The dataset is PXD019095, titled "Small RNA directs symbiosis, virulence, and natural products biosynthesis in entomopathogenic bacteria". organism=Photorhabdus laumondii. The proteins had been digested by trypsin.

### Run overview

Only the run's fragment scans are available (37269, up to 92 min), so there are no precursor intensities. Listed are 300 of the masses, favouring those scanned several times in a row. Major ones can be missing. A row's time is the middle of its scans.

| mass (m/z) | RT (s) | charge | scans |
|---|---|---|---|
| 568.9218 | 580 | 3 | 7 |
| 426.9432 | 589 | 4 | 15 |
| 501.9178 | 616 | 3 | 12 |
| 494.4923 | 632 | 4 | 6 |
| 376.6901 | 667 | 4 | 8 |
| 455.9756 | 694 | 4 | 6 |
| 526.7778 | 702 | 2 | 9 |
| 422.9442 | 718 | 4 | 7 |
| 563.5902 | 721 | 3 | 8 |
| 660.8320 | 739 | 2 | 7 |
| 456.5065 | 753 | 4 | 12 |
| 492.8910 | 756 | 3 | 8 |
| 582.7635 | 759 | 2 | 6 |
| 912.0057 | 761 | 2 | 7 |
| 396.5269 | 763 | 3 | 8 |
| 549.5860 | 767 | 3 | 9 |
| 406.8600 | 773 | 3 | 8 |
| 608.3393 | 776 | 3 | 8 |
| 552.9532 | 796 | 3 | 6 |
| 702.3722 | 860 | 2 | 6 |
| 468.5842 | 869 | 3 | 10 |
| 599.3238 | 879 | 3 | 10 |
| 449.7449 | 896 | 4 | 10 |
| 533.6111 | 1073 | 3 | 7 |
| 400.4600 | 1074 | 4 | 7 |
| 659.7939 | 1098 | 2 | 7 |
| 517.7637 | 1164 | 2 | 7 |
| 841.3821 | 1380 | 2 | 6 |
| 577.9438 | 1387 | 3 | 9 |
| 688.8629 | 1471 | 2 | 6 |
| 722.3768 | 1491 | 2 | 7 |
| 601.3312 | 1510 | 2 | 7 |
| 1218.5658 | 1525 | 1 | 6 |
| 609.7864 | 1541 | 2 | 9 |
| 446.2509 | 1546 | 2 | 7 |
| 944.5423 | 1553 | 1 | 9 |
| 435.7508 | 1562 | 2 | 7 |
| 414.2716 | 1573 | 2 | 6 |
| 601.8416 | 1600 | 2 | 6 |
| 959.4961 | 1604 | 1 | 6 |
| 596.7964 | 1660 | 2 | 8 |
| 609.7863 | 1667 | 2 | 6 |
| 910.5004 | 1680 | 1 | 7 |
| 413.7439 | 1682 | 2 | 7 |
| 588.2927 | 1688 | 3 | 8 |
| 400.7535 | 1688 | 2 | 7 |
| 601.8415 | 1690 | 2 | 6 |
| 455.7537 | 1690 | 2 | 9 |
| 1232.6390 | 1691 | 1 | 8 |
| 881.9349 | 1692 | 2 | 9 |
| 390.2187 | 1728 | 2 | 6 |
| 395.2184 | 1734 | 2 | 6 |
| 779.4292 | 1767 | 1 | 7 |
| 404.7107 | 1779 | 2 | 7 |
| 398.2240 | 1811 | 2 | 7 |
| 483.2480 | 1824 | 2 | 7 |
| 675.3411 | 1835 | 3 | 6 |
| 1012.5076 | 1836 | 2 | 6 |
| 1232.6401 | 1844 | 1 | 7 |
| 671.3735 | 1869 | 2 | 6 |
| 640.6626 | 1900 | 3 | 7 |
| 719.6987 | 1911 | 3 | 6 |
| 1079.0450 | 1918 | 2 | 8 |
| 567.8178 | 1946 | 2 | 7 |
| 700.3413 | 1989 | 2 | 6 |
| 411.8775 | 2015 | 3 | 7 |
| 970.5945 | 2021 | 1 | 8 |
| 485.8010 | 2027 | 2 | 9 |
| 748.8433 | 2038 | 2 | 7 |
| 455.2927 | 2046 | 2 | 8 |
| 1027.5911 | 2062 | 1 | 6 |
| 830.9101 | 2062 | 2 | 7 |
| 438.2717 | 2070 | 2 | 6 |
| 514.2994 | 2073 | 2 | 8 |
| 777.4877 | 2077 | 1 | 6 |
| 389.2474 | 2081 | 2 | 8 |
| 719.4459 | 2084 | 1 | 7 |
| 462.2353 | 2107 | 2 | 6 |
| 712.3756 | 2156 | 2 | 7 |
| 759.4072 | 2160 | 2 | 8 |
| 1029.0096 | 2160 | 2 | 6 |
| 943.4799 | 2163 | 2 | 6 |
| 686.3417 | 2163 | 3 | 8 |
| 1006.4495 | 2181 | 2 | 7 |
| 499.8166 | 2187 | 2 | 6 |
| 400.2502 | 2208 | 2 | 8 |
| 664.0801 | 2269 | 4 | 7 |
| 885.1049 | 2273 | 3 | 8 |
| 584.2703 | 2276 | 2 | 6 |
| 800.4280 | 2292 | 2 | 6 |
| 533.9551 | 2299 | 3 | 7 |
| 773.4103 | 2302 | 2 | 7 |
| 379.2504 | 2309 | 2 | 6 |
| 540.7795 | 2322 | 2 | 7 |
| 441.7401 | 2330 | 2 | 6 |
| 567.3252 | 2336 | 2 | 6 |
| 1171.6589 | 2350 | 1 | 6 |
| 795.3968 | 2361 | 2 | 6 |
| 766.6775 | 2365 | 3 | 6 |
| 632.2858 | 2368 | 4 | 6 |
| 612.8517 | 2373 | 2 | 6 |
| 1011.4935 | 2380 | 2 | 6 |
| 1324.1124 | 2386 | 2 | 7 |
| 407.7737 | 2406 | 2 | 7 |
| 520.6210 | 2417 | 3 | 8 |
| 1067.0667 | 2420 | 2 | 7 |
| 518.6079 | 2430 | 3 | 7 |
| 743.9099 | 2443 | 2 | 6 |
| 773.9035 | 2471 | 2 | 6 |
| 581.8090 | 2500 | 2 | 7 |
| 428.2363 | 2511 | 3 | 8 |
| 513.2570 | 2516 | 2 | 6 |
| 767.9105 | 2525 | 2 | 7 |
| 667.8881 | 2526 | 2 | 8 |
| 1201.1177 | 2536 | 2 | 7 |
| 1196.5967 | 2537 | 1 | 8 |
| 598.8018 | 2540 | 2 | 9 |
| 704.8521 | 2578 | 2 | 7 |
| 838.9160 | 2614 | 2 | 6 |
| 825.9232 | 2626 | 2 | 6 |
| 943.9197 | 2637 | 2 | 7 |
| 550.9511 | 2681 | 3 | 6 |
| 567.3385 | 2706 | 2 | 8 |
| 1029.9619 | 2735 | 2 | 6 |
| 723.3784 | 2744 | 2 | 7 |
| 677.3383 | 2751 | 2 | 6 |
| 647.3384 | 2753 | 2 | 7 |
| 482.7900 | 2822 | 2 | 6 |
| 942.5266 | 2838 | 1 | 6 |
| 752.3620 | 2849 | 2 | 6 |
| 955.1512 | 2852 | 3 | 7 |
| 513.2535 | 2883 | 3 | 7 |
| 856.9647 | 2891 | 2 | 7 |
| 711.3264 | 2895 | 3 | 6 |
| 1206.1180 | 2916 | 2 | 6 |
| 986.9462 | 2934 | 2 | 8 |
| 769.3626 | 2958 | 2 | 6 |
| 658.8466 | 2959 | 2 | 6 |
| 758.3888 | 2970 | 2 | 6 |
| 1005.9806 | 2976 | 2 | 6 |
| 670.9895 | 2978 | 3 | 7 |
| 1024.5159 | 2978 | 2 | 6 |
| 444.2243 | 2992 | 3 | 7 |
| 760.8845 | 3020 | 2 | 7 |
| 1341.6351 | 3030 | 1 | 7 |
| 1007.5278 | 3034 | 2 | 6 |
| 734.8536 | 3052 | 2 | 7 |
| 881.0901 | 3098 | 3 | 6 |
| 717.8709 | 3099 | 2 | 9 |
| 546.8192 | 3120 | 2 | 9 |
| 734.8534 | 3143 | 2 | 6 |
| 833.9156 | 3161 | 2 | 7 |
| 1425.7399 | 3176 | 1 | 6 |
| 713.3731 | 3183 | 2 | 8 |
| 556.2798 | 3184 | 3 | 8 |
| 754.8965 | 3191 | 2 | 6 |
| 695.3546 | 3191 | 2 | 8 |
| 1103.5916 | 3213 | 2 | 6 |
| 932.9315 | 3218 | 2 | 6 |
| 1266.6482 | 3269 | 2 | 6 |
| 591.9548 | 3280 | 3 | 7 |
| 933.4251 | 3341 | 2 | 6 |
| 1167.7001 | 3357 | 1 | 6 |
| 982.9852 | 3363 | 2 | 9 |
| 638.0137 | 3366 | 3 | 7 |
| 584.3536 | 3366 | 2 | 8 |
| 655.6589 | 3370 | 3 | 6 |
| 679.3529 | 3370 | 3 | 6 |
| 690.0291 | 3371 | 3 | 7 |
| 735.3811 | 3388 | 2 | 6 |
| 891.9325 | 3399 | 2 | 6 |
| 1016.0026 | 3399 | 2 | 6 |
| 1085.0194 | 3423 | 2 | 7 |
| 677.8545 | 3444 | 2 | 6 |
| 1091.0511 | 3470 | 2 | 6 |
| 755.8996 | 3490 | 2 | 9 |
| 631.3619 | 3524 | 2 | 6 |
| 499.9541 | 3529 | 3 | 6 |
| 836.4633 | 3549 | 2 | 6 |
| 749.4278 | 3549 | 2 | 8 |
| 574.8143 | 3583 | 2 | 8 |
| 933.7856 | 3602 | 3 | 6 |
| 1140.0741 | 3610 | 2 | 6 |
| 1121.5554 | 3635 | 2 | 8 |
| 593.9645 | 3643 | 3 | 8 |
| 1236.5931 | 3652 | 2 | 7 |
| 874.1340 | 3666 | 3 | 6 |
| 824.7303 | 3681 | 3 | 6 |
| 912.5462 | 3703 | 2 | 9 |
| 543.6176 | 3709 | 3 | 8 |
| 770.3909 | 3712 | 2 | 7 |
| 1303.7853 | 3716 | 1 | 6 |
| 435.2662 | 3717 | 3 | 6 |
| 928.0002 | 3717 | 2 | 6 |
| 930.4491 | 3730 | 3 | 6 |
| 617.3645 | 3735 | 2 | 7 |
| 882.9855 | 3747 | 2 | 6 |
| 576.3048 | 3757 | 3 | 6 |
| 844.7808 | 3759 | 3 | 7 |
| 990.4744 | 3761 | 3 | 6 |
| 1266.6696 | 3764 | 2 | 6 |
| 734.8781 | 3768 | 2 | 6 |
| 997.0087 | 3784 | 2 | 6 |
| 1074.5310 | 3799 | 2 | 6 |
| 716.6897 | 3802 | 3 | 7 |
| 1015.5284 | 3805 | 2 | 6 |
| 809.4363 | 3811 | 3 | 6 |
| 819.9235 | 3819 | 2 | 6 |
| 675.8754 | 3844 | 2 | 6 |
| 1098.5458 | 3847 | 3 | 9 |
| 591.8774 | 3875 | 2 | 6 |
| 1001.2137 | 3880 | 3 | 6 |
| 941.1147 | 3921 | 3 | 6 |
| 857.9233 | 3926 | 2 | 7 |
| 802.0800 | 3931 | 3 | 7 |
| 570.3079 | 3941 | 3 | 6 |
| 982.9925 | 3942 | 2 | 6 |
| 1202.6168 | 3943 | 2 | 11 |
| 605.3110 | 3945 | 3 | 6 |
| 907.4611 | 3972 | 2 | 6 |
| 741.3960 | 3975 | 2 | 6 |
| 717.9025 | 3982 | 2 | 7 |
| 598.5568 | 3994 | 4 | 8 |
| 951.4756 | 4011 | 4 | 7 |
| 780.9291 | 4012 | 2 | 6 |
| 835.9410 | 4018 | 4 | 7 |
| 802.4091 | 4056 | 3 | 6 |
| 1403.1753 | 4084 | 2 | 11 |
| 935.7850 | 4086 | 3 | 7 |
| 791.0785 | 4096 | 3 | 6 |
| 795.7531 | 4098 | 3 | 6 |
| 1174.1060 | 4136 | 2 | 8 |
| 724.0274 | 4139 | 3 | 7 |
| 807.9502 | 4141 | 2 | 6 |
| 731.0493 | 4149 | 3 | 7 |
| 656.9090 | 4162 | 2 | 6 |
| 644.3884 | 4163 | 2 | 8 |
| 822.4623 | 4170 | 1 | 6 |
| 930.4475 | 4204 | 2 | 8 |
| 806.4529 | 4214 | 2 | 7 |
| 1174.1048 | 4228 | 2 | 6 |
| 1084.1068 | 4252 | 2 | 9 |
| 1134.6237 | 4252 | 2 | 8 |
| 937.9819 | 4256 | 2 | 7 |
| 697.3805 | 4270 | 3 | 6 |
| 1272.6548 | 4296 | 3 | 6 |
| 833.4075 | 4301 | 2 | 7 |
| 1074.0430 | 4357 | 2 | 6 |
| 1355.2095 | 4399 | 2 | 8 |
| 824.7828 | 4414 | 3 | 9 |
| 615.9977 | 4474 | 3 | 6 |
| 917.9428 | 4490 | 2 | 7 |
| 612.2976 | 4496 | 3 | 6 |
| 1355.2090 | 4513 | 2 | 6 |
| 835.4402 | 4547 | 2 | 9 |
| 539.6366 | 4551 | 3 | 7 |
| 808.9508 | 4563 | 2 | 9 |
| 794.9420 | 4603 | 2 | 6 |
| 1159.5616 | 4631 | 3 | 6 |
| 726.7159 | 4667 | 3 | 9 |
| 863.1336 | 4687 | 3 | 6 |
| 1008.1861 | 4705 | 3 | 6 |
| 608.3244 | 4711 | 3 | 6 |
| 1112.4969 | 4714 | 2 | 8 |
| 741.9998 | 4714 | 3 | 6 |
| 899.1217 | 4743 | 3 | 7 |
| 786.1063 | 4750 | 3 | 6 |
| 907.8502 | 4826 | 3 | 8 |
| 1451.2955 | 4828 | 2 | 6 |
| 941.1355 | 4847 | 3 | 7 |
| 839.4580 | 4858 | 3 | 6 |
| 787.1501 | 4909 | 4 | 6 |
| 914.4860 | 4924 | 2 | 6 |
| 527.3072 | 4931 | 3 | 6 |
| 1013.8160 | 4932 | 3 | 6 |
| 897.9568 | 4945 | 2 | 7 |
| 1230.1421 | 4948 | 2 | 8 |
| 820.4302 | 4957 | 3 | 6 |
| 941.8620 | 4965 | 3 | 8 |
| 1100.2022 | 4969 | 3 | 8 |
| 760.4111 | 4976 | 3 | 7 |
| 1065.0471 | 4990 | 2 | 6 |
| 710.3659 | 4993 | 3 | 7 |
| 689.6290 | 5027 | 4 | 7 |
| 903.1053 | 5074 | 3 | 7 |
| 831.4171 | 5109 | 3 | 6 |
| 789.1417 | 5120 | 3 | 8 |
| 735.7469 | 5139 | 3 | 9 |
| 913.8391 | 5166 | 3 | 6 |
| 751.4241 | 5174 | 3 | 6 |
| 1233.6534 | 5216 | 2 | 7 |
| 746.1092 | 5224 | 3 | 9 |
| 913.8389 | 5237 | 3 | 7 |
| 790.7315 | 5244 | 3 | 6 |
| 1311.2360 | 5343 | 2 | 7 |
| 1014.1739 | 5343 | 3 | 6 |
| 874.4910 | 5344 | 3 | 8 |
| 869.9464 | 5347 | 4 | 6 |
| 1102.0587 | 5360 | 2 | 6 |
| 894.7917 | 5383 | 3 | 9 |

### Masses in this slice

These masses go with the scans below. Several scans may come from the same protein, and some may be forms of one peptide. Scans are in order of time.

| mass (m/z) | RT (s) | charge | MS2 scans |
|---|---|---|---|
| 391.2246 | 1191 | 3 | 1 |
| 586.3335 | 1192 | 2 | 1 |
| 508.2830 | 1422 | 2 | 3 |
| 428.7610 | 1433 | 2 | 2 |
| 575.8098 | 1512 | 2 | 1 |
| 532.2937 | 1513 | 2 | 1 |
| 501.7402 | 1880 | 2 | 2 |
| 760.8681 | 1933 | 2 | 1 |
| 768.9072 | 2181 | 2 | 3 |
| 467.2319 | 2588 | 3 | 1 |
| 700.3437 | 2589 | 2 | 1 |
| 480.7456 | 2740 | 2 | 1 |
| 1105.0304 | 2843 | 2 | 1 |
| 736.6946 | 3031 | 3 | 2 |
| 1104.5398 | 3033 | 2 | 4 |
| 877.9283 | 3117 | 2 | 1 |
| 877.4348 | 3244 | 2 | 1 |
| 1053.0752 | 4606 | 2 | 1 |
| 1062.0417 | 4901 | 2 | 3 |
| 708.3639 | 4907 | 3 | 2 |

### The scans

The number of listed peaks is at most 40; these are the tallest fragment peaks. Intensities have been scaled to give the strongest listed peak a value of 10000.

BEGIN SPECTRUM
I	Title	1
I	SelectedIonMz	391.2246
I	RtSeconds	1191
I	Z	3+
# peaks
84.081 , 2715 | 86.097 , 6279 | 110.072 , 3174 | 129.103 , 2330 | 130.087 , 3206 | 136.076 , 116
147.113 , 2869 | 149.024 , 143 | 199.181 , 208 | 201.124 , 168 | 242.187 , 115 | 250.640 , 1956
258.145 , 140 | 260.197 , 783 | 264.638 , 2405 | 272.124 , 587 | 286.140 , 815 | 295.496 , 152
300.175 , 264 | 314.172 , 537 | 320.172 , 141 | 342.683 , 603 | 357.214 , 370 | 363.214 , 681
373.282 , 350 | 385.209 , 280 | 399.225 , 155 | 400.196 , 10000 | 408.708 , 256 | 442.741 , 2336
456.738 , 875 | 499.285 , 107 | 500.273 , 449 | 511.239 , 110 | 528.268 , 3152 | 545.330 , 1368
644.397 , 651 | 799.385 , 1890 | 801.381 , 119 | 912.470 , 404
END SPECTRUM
Peptide candidates:
  RYAHVGDIIK (confidence 0.99)
From: Large ribosomal subunit protein uL14 (rplN, Q7MYG1)
Peak assignments: 84.081: imm. K-NH3, 86.097: imm. L/I, 110.072: imm. H, 129.103: y1-H2O, 130.087: y1-NH3, 136.076: imm. Y, 147.113: y1, 242.187: y2-H2O, 260.197: y2, 264.638: b4++, 272.124: int VGD, 286.140: int GDI, 314.172: b5++, 320.172: b2, 342.683: b6++, 363.214: a3, 373.282: y3, 385.209: int VGDI, 399.225: int GDII, 400.196: b7++, 456.738: b8++, 500.273: a4, 511.239: b4-NH3, 528.268: b4, 545.330: y5, 644.397: y6, 799.385: b7, 912.470: b8

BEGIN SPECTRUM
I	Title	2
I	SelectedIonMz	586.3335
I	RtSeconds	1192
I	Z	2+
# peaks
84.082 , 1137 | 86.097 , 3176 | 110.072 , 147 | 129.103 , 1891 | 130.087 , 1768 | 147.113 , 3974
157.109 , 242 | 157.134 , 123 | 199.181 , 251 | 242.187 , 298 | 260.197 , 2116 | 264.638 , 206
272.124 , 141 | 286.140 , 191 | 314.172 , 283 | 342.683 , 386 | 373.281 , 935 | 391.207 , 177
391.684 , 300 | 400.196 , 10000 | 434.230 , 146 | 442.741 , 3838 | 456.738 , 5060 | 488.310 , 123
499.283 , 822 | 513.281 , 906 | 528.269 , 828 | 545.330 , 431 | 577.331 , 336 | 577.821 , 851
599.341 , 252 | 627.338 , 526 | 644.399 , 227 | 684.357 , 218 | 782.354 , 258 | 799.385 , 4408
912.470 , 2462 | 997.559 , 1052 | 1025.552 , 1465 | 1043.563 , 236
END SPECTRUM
Same neutral mass as scan 1, at another charge and at about the same time. Recurring here: scan 1's b7++, b8, b8++, y1, y2, y3, y5 and y6.
Peptide candidates:
  RYAHVGDIIK (confidence 0.99)
From: Large ribosomal subunit protein uL14 (rplN, Q7MYG1)
Peak assignments: 84.082: imm. K-NH3, 86.097: imm. L/I, 110.072: imm. H, 129.103: y1-H2O, 130.087: y1-NH3, 147.113: y1, 242.187: y2-H2O, 260.197: y2, 272.124: int VGD, 286.140: int GDI, 314.172: b5++, 342.683: b6++, 373.281: y3, 391.207: b3, 391.684: b7-NH3++, 400.196: b7++, 456.738: b8++, 488.310: y4, 513.281: b9++, 528.269: b4, 545.330: y5, 577.331: p-H2O++, 577.821: p-NH3++, 599.341: a5, 627.338: b5, 644.399: y6, 684.357: b6, 782.354: b7-NH3, 799.385: b7, 912.470: b8, 997.559: a9, 1025.552: b9

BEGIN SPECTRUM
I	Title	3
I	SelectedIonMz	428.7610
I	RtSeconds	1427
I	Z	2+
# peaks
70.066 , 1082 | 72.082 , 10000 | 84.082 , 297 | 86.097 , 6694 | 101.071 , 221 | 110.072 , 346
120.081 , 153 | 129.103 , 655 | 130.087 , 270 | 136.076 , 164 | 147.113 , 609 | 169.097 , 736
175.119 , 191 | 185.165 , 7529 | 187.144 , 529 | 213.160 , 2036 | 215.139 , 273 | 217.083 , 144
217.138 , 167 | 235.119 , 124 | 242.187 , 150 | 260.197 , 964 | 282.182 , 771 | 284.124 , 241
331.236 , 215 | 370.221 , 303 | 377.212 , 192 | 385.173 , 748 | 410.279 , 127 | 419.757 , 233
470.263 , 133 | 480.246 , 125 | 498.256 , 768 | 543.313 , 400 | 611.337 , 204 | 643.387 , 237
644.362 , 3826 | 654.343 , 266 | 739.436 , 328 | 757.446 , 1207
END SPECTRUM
Peptide candidates:
  VLTDPALK (confidence 0.99)
From: Aminotransferase (GPY51_22865, A0A6L9JV36)
Peak assignments: 70.066: imm. P, 72.082: imm. V, 84.082: imm. K-NH3, 86.097: imm. L/I, 129.103: y1-H2O, 130.087: y1-NH3, 147.113: y1, 169.097: int PA, 185.165: a2, 187.144: int LT-CO, 213.160: b2, 215.139: int LT, 217.083: int TD, 242.187: y2-H2O, 260.197: y2, 282.182: int PAL, 284.124: int DPA, 331.236: y3, 370.221: y7-H2O++, 385.173: int TDPA, 410.279: y4-H2O, 419.757: p-H2O++, 543.313: y5, 644.362: y6, 739.436: y7-H2O, 757.446: y7

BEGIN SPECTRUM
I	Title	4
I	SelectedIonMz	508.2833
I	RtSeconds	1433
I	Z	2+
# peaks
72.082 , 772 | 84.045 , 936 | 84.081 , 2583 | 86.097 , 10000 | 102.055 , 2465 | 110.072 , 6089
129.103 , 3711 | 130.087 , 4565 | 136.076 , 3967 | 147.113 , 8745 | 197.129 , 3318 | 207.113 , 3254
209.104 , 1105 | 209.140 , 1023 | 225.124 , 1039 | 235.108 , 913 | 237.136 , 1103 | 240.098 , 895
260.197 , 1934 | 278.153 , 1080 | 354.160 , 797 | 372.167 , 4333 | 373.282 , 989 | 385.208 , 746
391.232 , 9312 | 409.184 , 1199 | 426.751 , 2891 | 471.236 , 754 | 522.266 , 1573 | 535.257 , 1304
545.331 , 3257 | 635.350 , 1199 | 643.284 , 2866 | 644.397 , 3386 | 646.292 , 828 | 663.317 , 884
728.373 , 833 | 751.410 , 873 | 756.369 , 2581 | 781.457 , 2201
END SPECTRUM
Compared with scan 1, the neutral mass is about 156.10 Da lighter. The peaks in common include that scan's y1, y2, y3, y5 and y6. Moved by the same mass: that scan's b4 to 372.167 (b3 here), b7 to 643.284 (b6 here), b8 to 756.369 (b7 here).
Peptide candidates:
  YAHVGDIIK (confidence 0.99)
From: Large ribosomal subunit protein uL14 (rplN, Q7MYG1)
Peak assignments: 72.082: imm. V, 84.081: imm. K-NH3, 86.097: imm. L/I, 110.072: imm. H, 129.103: y1-H2O, 130.087: y1-NH3, 136.076: imm. Y, 147.113: y1, 207.113: a2, 209.104: int AH, 209.140: int HV-CO, 235.108: b2, 237.136: int HV, 260.197: y2, 354.160: b3-H2O, 372.167: b3, 373.282: y3, 385.208: int VGDI, 391.232: y7++, 409.184: int HVGD, 426.751: y8++, 471.236: b4, 545.331: y5, 643.284: b6, 644.397: y6, 728.373: a7, 756.369: b7, 781.457: y7

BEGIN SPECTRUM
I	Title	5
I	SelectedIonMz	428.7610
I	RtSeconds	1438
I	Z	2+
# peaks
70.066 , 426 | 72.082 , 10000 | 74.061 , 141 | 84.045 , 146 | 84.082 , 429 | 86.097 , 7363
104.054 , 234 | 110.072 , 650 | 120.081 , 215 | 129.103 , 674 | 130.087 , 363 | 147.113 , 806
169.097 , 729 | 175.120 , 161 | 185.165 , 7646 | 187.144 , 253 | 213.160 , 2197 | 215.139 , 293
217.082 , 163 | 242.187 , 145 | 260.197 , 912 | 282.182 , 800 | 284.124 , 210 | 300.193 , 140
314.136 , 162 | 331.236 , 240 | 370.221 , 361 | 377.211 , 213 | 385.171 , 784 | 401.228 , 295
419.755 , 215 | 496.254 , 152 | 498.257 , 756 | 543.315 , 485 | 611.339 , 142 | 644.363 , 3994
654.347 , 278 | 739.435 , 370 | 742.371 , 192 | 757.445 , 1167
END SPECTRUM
Same precursor as scan 3 and at about the same time. Recurring here: scan 3's b2, y1, y2, y3, y5, y6 and y7.
Peptide candidates:
  VLTDPALK (confidence 0.99)
From: Aminotransferase (GPY51_22865, A0A6L9JV36)
Peak assignments: 70.066: imm. P, 72.082: imm. V, 74.061: imm. T, 84.082: imm. K-NH3, 86.097: imm. L/I, 129.103: y1-H2O, 130.087: y1-NH3, 147.113: y1, 169.097: int PA, 185.165: a2, 187.144: int LT-CO, 213.160: b2, 215.139: int LT, 217.082: int TD, 242.187: y2-H2O, 260.197: y2, 282.182: int PAL, 284.124: int DPA, 314.136: int TDP, 331.236: y3, 370.221: y7-H2O++, 385.171: int TDPA, 419.755: p-H2O++, 543.315: y5, 644.363: y6, 739.435: y7-H2O, 757.445: y7

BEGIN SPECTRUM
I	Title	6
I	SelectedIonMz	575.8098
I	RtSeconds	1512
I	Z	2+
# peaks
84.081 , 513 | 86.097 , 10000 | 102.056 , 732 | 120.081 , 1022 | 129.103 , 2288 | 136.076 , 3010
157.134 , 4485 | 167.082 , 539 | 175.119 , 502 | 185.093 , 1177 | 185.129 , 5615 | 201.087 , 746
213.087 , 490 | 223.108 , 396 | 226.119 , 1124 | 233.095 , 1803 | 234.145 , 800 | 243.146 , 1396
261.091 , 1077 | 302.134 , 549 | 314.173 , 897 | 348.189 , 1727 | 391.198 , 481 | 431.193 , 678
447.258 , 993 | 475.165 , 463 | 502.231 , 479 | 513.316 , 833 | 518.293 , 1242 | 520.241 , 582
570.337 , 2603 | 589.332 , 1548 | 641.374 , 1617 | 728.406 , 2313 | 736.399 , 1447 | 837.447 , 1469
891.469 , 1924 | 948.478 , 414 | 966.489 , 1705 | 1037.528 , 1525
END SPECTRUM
Peptide candidates:
  IAETFAAVNKS (confidence 0.99)
From: Aminotransferase (GPY51_22865, A0A6L9JV36)
Peak assignments: 84.081: imm. K-NH3, 86.097: imm. L/I, 102.056: imm. E, 120.081: imm. F, 157.134: a2, 185.129: b2, 201.087: int AE, 234.145: y2, 243.146: int NK, 302.134: int AET, 314.173: b3, 348.189: y3, 391.198: int TFAA, 447.258: y4, 518.293: y5, 589.332: y6, 736.399: y7, 837.447: y8, 948.478: y9-H2O, 966.489: y9, 1037.528: y10
Further peaks fit a co-eluting peptide: EMYSAGPAGIR, charge 2, m/z 576.28; its peaks: 175.119: y1, 261.091: b2, 513.316: y5, 570.337: y6, 641.374: y7, 728.406: y8, 891.469: y9

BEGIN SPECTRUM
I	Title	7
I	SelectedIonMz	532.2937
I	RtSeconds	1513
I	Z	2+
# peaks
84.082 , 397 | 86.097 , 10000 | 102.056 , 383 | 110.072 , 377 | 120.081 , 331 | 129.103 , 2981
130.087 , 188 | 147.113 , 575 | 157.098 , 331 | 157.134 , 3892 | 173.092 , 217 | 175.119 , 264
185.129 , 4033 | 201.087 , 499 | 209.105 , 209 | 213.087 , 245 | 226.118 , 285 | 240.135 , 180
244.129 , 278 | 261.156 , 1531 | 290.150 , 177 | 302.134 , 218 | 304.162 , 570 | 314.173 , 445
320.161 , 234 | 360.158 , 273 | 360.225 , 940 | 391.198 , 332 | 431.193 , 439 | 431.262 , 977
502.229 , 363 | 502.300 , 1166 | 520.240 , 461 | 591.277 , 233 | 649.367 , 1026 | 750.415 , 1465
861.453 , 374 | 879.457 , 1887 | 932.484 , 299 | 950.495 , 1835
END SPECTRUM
Compared with scan 6, this peptide measures about 87.03 Da lighter. Shared peaks include that scan's b2 and b3. Shifted by that mass: that scan's y2 to 147.113 (y1 here), y3 to 261.156 (y2 here), y4 to 360.225 (y3 here), y5 to 431.262 (y4 here), y6 to 502.300 (y5 here).
Peptide candidates:
  IAETFAAVNK (confidence 0.99)
From: Aminotransferase (GPY51_22865, A0A6L9JV36)
Peak assignments: 84.082: imm. K-NH3, 86.097: imm. L/I, 102.056: imm. E, 120.081: imm. F, 129.103: y1-H2O, 130.087: y1-NH3, 147.113: y1, 157.134: a2, 173.092: int AE-CO, 185.129: b2, 201.087: int AE, 244.129: y2-NH3, 261.156: y2, 290.150: int FAA, 302.134: int AET, 314.173: b3, 320.161: int TFA, 360.225: y3, 391.198: int TFAA, 431.262: y4, 502.300: y5, 649.367: y6, 750.415: y7, 861.453: y8-H2O, 879.457: y8, 932.484: y9-H2O, 950.495: y9

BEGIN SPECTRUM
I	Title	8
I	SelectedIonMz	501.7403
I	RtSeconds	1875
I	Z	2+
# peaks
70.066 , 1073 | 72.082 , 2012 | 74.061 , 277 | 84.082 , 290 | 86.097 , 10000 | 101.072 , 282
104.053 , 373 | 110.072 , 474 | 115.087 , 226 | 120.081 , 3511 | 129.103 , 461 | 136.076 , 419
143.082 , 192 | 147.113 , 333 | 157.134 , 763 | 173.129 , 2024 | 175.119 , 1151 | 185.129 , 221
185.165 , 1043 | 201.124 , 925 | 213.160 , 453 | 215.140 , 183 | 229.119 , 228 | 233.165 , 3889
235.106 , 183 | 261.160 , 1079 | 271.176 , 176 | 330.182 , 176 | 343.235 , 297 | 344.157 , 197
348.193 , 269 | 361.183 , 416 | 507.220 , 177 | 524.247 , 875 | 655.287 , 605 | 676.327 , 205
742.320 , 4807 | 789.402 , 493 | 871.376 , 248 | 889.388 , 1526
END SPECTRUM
Peptide candidates:
  IFSMYGER (confidence 0.99)
From: Aminotransferase (GPY51_22865, A0A6L9JV36)
Peak assignments: 86.097: imm. L/I, 104.053: imm. M, 120.081: imm. F, 136.076: imm. Y, 175.119: y1, 233.165: a2, 235.106: int FS, 261.160: b2, 330.182: b3-H2O, 344.157: y3-NH3, 348.193: b3, 361.183: y3, 507.220: y4-NH3, 524.247: y4, 655.287: y5, 742.320: y6, 871.376: y7-H2O, 889.388: y7

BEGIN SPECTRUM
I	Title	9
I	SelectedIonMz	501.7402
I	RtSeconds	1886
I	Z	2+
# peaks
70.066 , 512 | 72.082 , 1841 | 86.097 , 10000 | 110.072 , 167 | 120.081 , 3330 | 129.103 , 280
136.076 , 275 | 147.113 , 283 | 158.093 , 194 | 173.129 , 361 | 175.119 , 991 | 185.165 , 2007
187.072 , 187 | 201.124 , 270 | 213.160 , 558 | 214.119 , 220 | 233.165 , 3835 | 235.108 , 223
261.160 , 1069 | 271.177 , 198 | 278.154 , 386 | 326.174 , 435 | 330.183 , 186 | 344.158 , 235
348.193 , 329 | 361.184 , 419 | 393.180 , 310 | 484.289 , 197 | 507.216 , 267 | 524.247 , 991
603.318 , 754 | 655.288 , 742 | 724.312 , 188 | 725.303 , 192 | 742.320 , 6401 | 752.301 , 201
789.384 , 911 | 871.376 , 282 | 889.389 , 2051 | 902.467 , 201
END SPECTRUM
The same precursor as scan 8 and at about the same time. Shared peaks include that scan's b2, b3, y1, y3, y4, y5, y6 and y7.
Peptide candidates:
  IFSMYGER (confidence 0.99)
From: Aminotransferase (GPY51_22865, A0A6L9JV36)
Peak assignments: 86.097: imm. L/I, 120.081: imm. F, 136.076: imm. Y, 158.093: y1-NH3, 175.119: y1, 187.072: int GE, 233.165: a2, 235.108: int FS, 261.160: b2, 330.183: b3-H2O, 344.158: y3-NH3, 348.193: b3, 361.184: y3, 507.216: y4-NH3, 524.247: y4, 655.288: y5, 724.312: y6-H2O, 742.320: y6, 871.376: y7-H2O, 889.389: y7

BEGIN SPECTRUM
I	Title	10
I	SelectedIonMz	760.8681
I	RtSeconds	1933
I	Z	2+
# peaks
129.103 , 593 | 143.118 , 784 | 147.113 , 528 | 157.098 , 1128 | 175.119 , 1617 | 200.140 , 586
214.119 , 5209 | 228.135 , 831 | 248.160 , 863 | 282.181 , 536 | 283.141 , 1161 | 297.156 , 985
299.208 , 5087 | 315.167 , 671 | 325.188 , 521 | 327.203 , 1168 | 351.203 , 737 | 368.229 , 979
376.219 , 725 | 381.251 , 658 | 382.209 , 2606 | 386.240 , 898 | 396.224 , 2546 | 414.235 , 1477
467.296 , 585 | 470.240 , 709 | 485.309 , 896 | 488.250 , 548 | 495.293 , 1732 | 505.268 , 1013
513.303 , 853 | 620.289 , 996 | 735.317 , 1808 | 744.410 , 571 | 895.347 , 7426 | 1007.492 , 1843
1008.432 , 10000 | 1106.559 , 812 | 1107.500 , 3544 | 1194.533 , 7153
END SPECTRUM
Peptide candidates:
  VGGLSVIC[Carbamidomethyl]DDEQTK (confidence 0.99)
From: Aminotransferase (GPY51_22865, A0A6L9JV36)
Peak assignments: 129.103: a2, 147.113: y1, 157.098: b2, 214.119: b3, 228.135: int GGL, 248.160: y2, 299.208: a4, 315.167: int GGLS, 327.203: b4, 376.219: y3, 386.240: a5, 396.224: b5-H2O, 414.235: b5, 485.309: a6, 495.293: b6-H2O, 505.268: y4, 513.303: b6, 620.289: y5, 735.317: y6, 895.347: y7, 1008.432: y8, 1107.500: y9, 1194.533: y10

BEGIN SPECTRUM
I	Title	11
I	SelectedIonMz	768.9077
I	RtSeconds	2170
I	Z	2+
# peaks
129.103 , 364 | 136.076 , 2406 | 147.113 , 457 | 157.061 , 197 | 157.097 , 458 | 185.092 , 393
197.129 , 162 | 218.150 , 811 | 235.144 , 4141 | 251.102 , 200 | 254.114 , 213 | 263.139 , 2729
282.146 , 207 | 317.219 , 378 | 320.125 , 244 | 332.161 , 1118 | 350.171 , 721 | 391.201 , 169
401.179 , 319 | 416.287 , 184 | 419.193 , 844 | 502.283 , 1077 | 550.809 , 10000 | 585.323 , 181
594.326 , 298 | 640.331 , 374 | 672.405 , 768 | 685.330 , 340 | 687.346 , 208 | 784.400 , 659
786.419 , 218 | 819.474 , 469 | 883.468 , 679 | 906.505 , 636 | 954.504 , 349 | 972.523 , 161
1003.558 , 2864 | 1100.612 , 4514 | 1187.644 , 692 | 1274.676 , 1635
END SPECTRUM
Peptide candidates:
  VYSSPPSFGAQVVAK (confidence 0.99)
From: Aminotransferase (GPY51_22865, A0A6L9JV36)
Peak assignments: 129.103: y1-H2O, 136.076: imm. Y, 147.113: y1, 157.097: int SP-CO, 185.092: int SP, 218.150: y2, 235.144: a2, 251.102: int YS, 263.139: b2, 282.146: int SPP, 317.219: y3, 332.161: b3-H2O, 350.171: b3, 416.287: y4, 419.193: b4-H2O, 502.283: y10++, 550.809: y11++, 585.323: y12-H2O++, 594.326: y12++, 672.405: y7, 819.474: y8, 906.505: y9, 1003.558: y10, 1100.612: y11, 1187.644: y12, 1274.676: y13

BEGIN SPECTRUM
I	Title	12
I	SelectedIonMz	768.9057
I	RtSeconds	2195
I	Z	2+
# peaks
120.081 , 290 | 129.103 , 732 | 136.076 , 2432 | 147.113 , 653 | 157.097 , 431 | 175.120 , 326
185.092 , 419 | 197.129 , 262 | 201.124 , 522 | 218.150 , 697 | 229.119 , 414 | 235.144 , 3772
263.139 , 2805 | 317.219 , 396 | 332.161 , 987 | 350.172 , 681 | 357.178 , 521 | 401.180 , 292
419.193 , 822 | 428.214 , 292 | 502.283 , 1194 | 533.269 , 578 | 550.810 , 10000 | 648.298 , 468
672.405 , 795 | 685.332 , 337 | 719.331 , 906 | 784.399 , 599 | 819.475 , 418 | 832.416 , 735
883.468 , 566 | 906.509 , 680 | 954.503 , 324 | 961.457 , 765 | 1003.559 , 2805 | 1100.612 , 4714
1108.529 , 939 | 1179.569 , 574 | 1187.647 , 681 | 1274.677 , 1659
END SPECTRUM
Same precursor as scan 11 and at about the same time. The peaks in common include that scan's y8, y9, y10, y10++, y11, y11++, y12 and y13.
Peptide candidates:
  VYSSPPSFGAQVVAK (confidence 0.99)
From: Aminotransferase (GPY51_22865, A0A6L9JV36)
Peak assignments: 120.081: imm. F, 129.103: y1-H2O, 136.076: imm. Y, 147.113: y1, 157.097: int SP-CO, 185.092: int SP, 201.124: y2-NH3, 218.150: y2, 235.144: a2, 263.139: b2, 317.219: y3, 332.161: b3-H2O, 350.172: b3, 419.193: b4-H2O, 502.283: y10++, 550.810: y11++, 672.405: y7, 819.475: y8, 906.509: y9, 1003.559: y10, 1100.612: y11, 1187.647: y12, 1274.677: y13

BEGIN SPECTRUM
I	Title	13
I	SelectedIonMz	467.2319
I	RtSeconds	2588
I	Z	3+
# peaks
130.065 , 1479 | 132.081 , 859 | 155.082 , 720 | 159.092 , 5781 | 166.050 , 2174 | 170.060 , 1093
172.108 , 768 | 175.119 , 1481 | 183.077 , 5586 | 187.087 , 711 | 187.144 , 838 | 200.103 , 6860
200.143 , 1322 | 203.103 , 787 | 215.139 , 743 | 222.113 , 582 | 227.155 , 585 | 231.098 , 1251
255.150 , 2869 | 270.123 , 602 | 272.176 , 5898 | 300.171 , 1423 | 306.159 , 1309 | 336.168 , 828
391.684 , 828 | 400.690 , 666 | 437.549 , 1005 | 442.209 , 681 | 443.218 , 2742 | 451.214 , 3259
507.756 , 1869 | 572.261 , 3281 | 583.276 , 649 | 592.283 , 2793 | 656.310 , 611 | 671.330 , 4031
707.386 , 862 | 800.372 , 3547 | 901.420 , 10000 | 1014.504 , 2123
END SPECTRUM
Peptide candidates:
  AQWLTEVEHMR (confidence 0.99)
From: Aminotransferase (GPY51_22865, A0A6L9JV36)
Peak assignments: 159.092: imm. W, 172.108: a2, 175.119: y1, 183.077: b2-NH3, 187.144: int LT-CO, 200.103: b2, 203.103: int TE-CO, 215.139: int LT, 222.113: y3++, 231.098: int TE, 272.176: int WL-CO, 300.171: int WL, 306.159: y2, 336.168: y5++, 391.684: y6-H2O++, 400.690: y6++, 442.209: y7-H2O++, 443.218: y3, 451.214: y7++, 507.756: y8++, 572.261: y4, 592.283: y9-NH3++, 656.310: y10-NH3++, 671.330: y5, 800.372: y6, 901.420: y7, 1014.504: y8

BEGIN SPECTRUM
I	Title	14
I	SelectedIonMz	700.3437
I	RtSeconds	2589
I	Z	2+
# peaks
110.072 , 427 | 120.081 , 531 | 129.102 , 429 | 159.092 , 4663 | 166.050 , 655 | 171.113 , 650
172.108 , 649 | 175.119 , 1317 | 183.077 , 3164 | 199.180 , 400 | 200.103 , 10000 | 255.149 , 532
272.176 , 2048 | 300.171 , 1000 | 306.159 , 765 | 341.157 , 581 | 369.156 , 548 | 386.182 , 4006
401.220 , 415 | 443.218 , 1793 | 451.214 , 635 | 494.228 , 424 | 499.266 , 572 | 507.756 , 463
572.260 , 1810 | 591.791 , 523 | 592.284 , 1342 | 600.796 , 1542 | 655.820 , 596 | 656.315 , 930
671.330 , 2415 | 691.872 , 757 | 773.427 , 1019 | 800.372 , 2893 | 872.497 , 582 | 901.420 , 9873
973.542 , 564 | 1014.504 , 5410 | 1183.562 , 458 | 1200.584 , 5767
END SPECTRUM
Same neutral mass as scan 13, in a different charge state and at about the same time. Recurring here: that scan's y3, y4, y5, y6, y7, y7++, y8 and y8++.
Peptide candidates:
  AQWLTEVEHMR (confidence 0.99)
From: Aminotransferase (GPY51_22865, A0A6L9JV36)
Peak assignments: 110.072: imm. H, 159.092: imm. W, 172.108: a2, 175.119: y1, 183.077: b2-NH3, 200.103: b2, 272.176: int WL-CO, 300.171: int WL, 306.159: y2, 369.156: b3-NH3, 386.182: b3, 401.220: int WLT, 443.218: y3, 451.214: y7++, 499.266: b4, 507.756: y8++, 572.260: y4, 591.791: y9-H2O++, 592.284: y9-NH3++, 600.796: y9++, 655.820: y10-H2O++, 656.315: y10-NH3++, 671.330: y5, 800.372: y6, 901.420: y7, 1014.504: y8, 1183.562: y9-NH3, 1200.584: y9

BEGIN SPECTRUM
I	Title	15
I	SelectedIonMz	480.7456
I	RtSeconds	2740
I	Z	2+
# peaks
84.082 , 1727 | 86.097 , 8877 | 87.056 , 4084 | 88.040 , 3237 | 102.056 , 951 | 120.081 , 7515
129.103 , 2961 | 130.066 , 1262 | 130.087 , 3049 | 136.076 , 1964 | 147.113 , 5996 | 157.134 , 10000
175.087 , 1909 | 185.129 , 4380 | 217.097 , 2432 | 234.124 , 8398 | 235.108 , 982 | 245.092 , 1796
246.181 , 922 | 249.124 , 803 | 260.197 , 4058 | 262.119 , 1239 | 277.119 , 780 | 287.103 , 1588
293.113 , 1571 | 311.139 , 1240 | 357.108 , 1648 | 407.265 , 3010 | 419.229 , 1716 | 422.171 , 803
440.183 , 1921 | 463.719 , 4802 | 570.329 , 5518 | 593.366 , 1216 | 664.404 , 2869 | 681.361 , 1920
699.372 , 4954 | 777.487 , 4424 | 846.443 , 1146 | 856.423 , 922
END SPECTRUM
Peptide candidates:
  NFEYFLK (confidence 0.99)
From: Aminotransferase (GPY51_22865, A0A6L9JV36)
Peak assignments: 84.082: imm. K-NH3, 86.097: imm. L/I, 87.056: a1, 102.056: imm. E, 120.081: imm. F, 129.103: y1-H2O, 130.087: y1-NH3, 136.076: imm. Y, 147.113: y1, 234.124: a2, 245.092: b2-NH3, 249.124: int FE-CO, 260.197: y2, 262.119: b2, 277.119: int FE, 293.113: int EY, 311.139: int YF, 407.265: y3, 422.171: int FEY-H2O, 440.183: int FEY, 570.329: y4, 681.361: y5-H2O, 699.372: y5, 846.443: y6

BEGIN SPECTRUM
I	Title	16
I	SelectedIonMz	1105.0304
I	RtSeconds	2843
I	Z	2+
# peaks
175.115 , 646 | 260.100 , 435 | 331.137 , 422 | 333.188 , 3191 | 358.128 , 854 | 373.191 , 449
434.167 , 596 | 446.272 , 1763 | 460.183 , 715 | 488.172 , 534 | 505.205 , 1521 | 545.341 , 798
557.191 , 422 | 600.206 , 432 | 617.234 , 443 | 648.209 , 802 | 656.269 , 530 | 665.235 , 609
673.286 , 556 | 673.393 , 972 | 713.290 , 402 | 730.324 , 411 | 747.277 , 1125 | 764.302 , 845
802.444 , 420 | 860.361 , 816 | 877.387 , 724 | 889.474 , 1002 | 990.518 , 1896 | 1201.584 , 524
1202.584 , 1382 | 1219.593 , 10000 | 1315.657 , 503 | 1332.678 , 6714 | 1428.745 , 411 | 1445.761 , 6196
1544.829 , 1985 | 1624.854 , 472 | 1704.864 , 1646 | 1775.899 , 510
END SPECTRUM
Peptide candidates:
  FDGNAC[Carbamidomethyl]VLLNN[Deamidated]TSEQVIGTR (confidence 0.85)
  FDGNAC[Carbamidomethyl]VLLN[Deamidated]NTSEQVIGTR (confidence 0.15)
Localization is not certain.
From: Large ribosomal subunit protein uL14 (rplN, Q7MYG1)
Peak assignments (best match): 333.188: y3, 373.191: int C[Carbamidomethyl]VL, 434.167: b4, 446.272: y4, 505.205: b5, 545.341: y5, 648.209: b6-NH3, 665.235: b6, 747.277: b7-NH3, 764.302: b7, 802.444: y7, 860.361: b8-NH3, 877.387: b8, 889.474: y8, 990.518: y9, 1201.584: y11-H2O, 1219.593: y11, 1315.657: y12-NH3, 1332.678: y12, 1428.745: y13-NH3, 1445.761: y13, 1544.829: y14, 1704.864: y15, 1775.899: y16

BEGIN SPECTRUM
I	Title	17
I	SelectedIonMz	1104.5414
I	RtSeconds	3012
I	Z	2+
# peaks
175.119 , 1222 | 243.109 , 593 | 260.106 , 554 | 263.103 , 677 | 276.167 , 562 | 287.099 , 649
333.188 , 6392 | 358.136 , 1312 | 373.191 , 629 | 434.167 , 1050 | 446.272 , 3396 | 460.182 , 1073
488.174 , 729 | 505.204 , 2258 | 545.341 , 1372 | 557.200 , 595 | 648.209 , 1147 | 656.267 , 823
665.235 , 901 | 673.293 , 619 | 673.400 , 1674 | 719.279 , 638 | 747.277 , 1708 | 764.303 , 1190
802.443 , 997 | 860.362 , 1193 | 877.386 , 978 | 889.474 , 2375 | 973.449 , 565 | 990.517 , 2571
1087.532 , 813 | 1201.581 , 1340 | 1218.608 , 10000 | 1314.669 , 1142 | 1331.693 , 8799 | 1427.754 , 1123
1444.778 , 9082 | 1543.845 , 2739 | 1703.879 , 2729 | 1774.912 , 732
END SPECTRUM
Against scan 16, this peptide measures about 0.98 Da lighter. Recurring here: scan 16's b7, b8, y3, y4, y5, y7, y8 and y9. Shifted by that mass: that scan's y11 to 1218.608, y12 to 1331.693, y13 to 1444.778, y14 to 1543.845, y15 to 1703.879.
Peptide candidates:
  FDGNAC[Carbamidomethyl]VLLNNTSEQVIGTR (confidence 0.99)
From: Large ribosomal subunit protein uL14 (rplN, Q7MYG1)
Peak assignments: 175.119: y1, 243.109: int GNA, 260.106: int C[Carbamidomethyl]V, 263.103: b2, 276.167: y2, 287.099: int DGN, 333.188: y3, 358.136: int DGNA, 373.191: int C[Carbamidomethyl]VL, 434.167: b4, 446.272: y4, 488.174: b5-NH3, 505.204: b5, 545.341: y5, 648.209: b6-NH3, 665.235: b6, 673.400: y6, 747.277: b7-NH3, 764.303: b7, 802.443: y7, 860.362: b8-NH3, 877.386: b8, 889.474: y8, 973.449: b9-NH3, 990.517: y9, 1087.532: y10-NH3, 1201.581: y11-NH3, 1218.608: y11, 1314.669: y12-NH3, 1331.693: y12, 1427.754: y13-NH3, 1444.778: y13, 1543.845: y14, 1703.879: y15, 1774.912: y16

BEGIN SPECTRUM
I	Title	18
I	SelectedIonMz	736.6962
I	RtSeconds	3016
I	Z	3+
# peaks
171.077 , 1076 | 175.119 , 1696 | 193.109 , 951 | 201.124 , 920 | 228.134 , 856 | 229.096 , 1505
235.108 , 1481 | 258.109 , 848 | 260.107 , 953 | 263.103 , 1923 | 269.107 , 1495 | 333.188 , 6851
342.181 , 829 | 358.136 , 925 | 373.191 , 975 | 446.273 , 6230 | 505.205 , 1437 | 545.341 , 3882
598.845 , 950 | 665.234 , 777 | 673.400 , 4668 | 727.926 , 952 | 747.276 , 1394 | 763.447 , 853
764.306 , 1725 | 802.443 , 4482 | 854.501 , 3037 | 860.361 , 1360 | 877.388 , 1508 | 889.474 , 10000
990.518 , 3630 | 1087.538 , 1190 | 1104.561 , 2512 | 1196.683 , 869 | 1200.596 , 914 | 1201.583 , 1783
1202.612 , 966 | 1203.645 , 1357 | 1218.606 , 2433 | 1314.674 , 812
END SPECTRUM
Same neutral mass as scan 17, in a different charge state and at about the same time. Shared peaks include that scan's y3, y4, y5, y6, y7, y8, y9 and y11.
Peptide candidates:
  FDGNAC[Carbamidomethyl]VLLNNTSEQVIGTR (confidence 0.99)
From: Large ribosomal subunit protein uL14 (rplN, Q7MYG1)
Peak assignments: 175.119: y1, 228.134: int LN, 229.096: int NN, 235.108: a2, 258.109: int EQ, 260.107: int C[Carbamidomethyl]V, 263.103: b2, 333.188: y3, 342.181: int LNN, 358.136: int DGNA, 373.191: int C[Carbamidomethyl]VL, 446.273: y4, 505.205: b5, 545.341: y5, 665.234: b6, 673.400: y6, 747.276: b7-NH3, 764.306: b7, 802.443: y7, 860.361: b8-NH3, 877.388: b8, 889.474: y8, 990.518: y9, 1087.538: y10-NH3, 1104.561: y10, 1200.596: y11-H2O, 1201.583: y11-NH3, 1218.606: y11, 1314.674: y12-NH3

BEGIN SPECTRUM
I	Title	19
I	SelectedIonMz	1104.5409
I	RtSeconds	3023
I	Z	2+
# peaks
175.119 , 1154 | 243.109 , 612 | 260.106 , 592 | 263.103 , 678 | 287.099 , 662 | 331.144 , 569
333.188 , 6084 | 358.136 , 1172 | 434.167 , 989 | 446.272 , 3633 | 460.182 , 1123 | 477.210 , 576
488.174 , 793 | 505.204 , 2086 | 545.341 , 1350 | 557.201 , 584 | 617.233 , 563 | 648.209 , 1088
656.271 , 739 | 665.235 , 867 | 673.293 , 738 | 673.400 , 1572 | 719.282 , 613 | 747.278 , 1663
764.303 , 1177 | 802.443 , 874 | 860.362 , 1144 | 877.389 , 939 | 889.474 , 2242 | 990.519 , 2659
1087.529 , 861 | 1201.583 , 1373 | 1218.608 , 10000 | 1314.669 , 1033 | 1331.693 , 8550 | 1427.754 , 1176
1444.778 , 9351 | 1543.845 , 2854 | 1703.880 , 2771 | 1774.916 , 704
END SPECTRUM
The same neutral mass as scan 18, at another charge and at about the same time. The peaks in common include scan 18's y3, y4, y5, y6, y7, y8, y9 and y11.
Peptide candidates:
  FDGNAC[Carbamidomethyl]VLLNNTSEQVIGTR (confidence 0.99)
From: Large ribosomal subunit protein uL14 (rplN, Q7MYG1)
Peak assignments: 175.119: y1, 243.109: int GNA, 260.106: int C[Carbamidomethyl]V, 263.103: b2, 287.099: int DGN, 331.144: int AC[Carbamidomethyl]V, 333.188: y3, 358.136: int DGNA, 434.167: b4, 446.272: y4, 477.210: a5, 488.174: b5-NH3, 505.204: b5, 545.341: y5, 648.209: b6-NH3, 665.235: b6, 673.400: y6, 747.278: b7-NH3, 764.303: b7, 802.443: y7, 860.362: b8-NH3, 877.389: b8, 889.474: y8, 990.519: y9, 1201.583: y11-NH3, 1218.608: y11, 1314.669: y12-NH3, 1331.693: y12, 1427.754: y13-NH3, 1444.778: y13, 1543.845: y14, 1703.880: y15, 1774.916: y16

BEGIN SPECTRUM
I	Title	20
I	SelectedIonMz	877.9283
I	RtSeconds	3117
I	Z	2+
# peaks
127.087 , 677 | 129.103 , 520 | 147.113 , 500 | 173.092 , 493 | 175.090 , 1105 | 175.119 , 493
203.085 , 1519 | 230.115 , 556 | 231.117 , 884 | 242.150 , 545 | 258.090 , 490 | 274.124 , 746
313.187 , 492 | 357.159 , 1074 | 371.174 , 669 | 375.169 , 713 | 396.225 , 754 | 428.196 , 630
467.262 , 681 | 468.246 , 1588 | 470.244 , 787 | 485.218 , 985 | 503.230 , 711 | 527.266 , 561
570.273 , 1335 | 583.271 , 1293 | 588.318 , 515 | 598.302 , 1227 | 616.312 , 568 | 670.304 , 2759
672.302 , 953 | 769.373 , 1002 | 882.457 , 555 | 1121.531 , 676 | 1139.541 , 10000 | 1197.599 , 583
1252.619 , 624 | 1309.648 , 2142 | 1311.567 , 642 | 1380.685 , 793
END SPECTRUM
Peptide candidates:
  AMATAGLPC[Carbamidomethyl]LVSN[Deamidated]SFSK (confidence 0.99)
From: Aminotransferase (GPY51_22865, A0A6L9JV36)
Peak assignments: 129.103: y1-H2O, 147.113: y1, 173.092: int AT, 175.090: a2, 203.085: b2, 230.115: int TAG, 242.150: int AGL, 258.090: int PC[Carbamidomethyl], 274.124: b3, 357.159: b4-H2O, 371.174: int LPC[Carbamidomethyl], 375.169: b4, 428.196: b5-H2O, 468.246: y4, 470.244: int PC[Carbamidomethyl]LV, 485.218: b6-H2O, 503.230: b6, 570.273: y10++, 583.271: y5, 588.318: a7, 598.302: b7-H2O, 616.312: b7, 670.304: y6, 672.302: int PC[Carbamidomethyl]LVSN[Deamidated], 769.373: y7, 882.457: y8, 1121.531: y10-H2O, 1139.541: y10, 1252.619: y11, 1309.648: y12, 1380.685: y13

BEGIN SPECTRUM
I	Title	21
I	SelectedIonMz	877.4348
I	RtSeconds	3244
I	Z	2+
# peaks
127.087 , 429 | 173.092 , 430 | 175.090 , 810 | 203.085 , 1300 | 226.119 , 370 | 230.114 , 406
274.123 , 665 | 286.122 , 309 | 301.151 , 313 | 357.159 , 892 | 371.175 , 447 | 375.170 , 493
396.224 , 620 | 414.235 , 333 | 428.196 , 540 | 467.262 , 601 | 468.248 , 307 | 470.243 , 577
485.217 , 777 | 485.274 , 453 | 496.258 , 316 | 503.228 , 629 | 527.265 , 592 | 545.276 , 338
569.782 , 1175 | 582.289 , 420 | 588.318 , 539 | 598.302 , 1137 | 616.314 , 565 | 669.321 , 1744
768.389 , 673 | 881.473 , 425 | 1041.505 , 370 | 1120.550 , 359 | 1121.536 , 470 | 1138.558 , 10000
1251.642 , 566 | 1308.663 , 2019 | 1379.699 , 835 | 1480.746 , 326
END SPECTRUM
Relative to scan 20, the neutral mass is about 0.99 Da lighter. Shared peaks include that scan's b2, b3, b4, b6, b7 and y4. Shifted by that mass: scan 20's y5 to 582.289, y6 to 669.321, y7 to 768.389, y8 to 881.473, y10 to 1138.558.
Peptide candidates:
  AMATAGLPC[Carbamidomethyl]LVSNSFSK (confidence 0.99)
From: Aminotransferase (GPY51_22865, A0A6L9JV36)
Peak assignments: 173.092: int AT, 175.090: a2, 203.085: b2, 230.114: int TAG, 274.123: b3, 301.151: int VSN, 357.159: b4-H2O, 371.175: int LPC[Carbamidomethyl], 375.170: b4, 414.235: int LVSN, 428.196: b5-H2O, 468.248: y4, 470.243: int PC[Carbamidomethyl]LV, 485.217: b6-H2O, 503.228: b6, 569.782: y10++, 582.289: y5, 588.318: a7, 598.302: b7-H2O, 616.314: b7, 669.321: y6, 768.389: y7, 881.473: y8, 1041.505: y9, 1120.550: y10-H2O, 1121.536: y10-NH3, 1138.558: y10, 1251.642: y11, 1308.663: y12, 1379.699: y13, 1480.746: y14

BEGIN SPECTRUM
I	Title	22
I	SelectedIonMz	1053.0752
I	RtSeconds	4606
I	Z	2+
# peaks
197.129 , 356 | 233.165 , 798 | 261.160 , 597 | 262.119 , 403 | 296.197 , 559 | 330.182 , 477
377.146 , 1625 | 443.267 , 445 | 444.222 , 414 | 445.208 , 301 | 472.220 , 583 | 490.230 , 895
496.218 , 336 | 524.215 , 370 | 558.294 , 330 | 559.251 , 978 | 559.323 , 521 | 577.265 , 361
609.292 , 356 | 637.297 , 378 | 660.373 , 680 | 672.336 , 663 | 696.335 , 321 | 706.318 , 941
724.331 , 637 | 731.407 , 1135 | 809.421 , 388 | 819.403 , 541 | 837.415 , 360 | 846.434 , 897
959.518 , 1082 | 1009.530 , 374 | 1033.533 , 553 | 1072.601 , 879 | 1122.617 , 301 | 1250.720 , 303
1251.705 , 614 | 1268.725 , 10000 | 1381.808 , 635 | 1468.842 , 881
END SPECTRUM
Peptide candidates:
  LFGGDFSIPVILDATGNQLK (confidence 0.90)
From: Outer membrane assembly protein AsmA (asmA, A0A6L9JM03)
Peak assignments: 197.129: int PV, 233.165: a2, 261.160: b2, 262.119: int FGG, 377.146: int FGGD, 472.220: b5-H2O, 490.230: b5, 559.323: y5, 637.297: b6, 660.373: y6, 696.335: a7, 706.318: b7-H2O, 724.331: b7, 731.407: y7, 809.421: a8, 819.403: b8-H2O, 837.415: b8, 846.434: y8, 959.518: y9, 1033.533: b10, 1072.601: y10, 1250.720: y12-H2O, 1251.705: y12-NH3, 1268.725: y12, 1381.808: y13, 1468.842: y14

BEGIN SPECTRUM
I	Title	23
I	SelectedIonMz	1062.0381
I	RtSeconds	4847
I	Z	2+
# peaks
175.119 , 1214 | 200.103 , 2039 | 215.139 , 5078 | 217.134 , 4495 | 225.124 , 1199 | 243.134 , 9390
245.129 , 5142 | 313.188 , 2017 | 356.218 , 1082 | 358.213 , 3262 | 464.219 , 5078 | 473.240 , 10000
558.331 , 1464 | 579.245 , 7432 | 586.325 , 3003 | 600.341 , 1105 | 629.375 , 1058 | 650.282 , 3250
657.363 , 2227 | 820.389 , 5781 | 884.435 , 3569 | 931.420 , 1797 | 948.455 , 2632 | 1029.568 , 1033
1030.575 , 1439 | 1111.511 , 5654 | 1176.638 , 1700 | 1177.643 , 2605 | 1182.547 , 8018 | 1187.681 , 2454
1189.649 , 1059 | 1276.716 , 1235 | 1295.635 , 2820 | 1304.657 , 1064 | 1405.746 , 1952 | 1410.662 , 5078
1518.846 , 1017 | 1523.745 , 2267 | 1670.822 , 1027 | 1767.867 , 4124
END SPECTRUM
Peptide candidates:
  ELLPFLDIAYQGLADGMEK (confidence 0.99)
From: Aminotransferase (GPY51_22865, A0A6L9JV36)
Peak assignments: 215.139: a2, 217.134: int PF-CO, 225.124: b2-H2O, 243.134: b2, 245.129: int PF, 356.218: b3, 358.213: int LPF, 464.219: y4, 473.240: int PFLD, 579.245: y5, 586.325: int PFLDI, 600.341: b5, 650.282: y6, 657.363: int PFLDIA, 820.389: y8, 884.435: y16++, 931.420: y9-NH3, 948.455: y9, 1111.511: y10, 1182.547: y11, 1295.635: y12, 1410.662: y13, 1523.745: y14, 1670.822: y15, 1767.867: y16

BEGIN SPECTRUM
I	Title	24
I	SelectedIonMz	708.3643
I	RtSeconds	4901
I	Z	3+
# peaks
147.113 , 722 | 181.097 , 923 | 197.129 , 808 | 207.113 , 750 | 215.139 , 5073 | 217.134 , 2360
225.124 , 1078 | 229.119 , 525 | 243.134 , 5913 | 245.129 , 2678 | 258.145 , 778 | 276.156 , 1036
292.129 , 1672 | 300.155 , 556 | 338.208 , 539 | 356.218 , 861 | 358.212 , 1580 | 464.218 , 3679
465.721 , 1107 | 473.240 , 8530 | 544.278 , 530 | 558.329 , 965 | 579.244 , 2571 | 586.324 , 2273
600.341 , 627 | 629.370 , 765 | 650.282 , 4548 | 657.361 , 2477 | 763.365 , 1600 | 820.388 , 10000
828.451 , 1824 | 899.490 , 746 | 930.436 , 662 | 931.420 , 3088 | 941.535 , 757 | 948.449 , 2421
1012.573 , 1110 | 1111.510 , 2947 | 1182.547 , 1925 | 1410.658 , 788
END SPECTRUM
The same neutral mass as scan 23, at another charge. Shared peaks include scan 23's y4, y5, y6, y8, y9, y10, y11 and y13.
Peptide candidates:
  ELLPFLDIAYQGLADGMEK (confidence 0.99)
From: Aminotransferase (GPY51_22865, A0A6L9JV36)
Peak assignments: 147.113: y1, 215.139: a2, 217.134: int PF-CO, 225.124: b2-H2O, 229.119: int LD, 243.134: b2, 245.129: int PF, 258.145: y2-H2O, 276.156: y2, 292.129: int YQ, 300.155: int DIA, 338.208: b3-H2O, 356.218: b3, 358.212: int LPF, 464.218: y4, 465.721: y9-H2O++, 473.240: int PFLD, 579.244: y5, 586.324: int PFLDI, 600.341: b5, 650.282: y6, 657.361: int PFLDIA, 763.365: y7, 820.388: y8, 828.451: b7, 930.436: y9-H2O, 931.420: y9-NH3, 941.535: b8, 948.449: y9, 1012.573: b9, 1111.510: y10, 1182.547: y11, 1410.658: y13

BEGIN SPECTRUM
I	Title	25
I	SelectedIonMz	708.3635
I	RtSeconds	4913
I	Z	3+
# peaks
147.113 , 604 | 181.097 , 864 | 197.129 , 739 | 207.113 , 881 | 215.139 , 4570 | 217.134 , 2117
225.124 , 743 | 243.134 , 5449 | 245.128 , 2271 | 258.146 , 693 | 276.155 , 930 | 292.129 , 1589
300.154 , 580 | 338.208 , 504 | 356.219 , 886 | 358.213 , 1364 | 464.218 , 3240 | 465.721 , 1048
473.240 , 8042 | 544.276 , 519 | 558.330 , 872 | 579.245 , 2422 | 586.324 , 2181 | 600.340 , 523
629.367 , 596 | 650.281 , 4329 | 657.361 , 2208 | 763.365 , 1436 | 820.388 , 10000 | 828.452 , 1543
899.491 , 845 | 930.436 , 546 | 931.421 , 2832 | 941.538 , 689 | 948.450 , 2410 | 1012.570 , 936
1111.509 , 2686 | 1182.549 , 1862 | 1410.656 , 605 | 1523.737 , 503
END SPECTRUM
The same precursor as scan 24 and at about the same time. Recurring here: scan 24's y5, y6, y7, y8, y9, y10, y11 and y13.
Peptide candidates:
  ELLPFLDIAYQGLADGMEK (confidence 0.99)
From: Aminotransferase (GPY51_22865, A0A6L9JV36)
Peak assignments: 147.113: y1, 215.139: a2, 217.134: int PF-CO, 225.124: b2-H2O, 243.134: b2, 245.128: int PF, 258.146: y2-H2O, 276.155: y2, 292.129: int YQ, 300.154: int DIA, 338.208: b3-H2O, 356.219: b3, 358.213: int LPF, 464.218: y4, 465.721: y9-H2O++, 473.240: int PFLD, 579.245: y5, 586.324: int PFLDI, 600.340: b5, 650.281: y6, 657.361: int PFLDIA, 763.365: y7, 820.388: y8, 828.452: b7, 930.436: y9-H2O, 931.421: y9-NH3, 941.538: b8, 948.450: y9, 1012.570: b9, 1111.509: y10, 1182.549: y11, 1410.656: y13, 1523.737: y14

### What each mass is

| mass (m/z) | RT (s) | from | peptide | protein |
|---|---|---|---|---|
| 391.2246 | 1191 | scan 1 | RYAHVGDIIK | rplN |
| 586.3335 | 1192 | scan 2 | RYAHVGDIIK | rplN |
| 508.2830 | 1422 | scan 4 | YAHVGDIIK | rplN |
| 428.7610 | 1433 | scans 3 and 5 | VLTDPALK | Aminotransferase (A0A6L9JV36) |
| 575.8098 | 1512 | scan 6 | IAETFAAVNKS | Aminotransferase (A0A6L9JV36) |
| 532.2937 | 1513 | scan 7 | IAETFAAVNK | Aminotransferase (A0A6L9JV36) |
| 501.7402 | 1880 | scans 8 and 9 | IFSMYGER | Aminotransferase (A0A6L9JV36) |
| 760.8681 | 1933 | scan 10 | VGGLSVIC[Carbamidomethyl]DDEQTK | Aminotransferase (A0A6L9JV36) |
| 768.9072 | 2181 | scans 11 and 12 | VYSSPPSFGAQVVAK | Aminotransferase (A0A6L9JV36) |
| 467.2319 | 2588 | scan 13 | AQWLTEVEHMR | Aminotransferase (A0A6L9JV36) |
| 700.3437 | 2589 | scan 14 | AQWLTEVEHMR | Aminotransferase (A0A6L9JV36) |
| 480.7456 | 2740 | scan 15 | NFEYFLK | Aminotransferase (A0A6L9JV36) |
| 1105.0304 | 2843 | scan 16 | FDGNAC[Carbamidomethyl]VLLNN[Deamidated]TSEQVIGTR (site uncertain) | rplN |
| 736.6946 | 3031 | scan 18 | FDGNAC[Carbamidomethyl]VLLNNTSEQVIGTR | rplN |
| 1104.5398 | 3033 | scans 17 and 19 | FDGNAC[Carbamidomethyl]VLLNNTSEQVIGTR | rplN |
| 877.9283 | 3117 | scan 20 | AMATAGLPC[Carbamidomethyl]LVSN[Deamidated]SFSK | Aminotransferase (A0A6L9JV36) |
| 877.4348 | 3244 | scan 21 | AMATAGLPC[Carbamidomethyl]LVSNSFSK | Aminotransferase (A0A6L9JV36) |
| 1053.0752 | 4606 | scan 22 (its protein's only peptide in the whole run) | LFGGDFSIPVILDATGNQLK | asmA (rests on one peptide) |
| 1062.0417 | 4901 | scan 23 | ELLPFLDIAYQGLADGMEK | Aminotransferase (A0A6L9JV36) |
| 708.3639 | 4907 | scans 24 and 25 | ELLPFLDIAYQGLADGMEK | Aminotransferase (A0A6L9JV36) |

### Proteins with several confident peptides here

- Scans 1, 2, 4, 16, 17, 18 and 19: 3 peptides of Large ribosomal subunit protein uL14 (rplN, Q7MYG1). These scans cover residues 31-40 and 79-98 of its 123 residues.
- Scans 3, 5, 6, 7, 8, 9, 10, 11, 12, 13, 14, 15, 20, 21, 23, 24 and 25: 10 peptides of Aminotransferase (GPY51_22865, A0A6L9JV36). These scans cover residues 206-224, 231-269, 283-316, 338-344 and 389-399 of its 399 residues.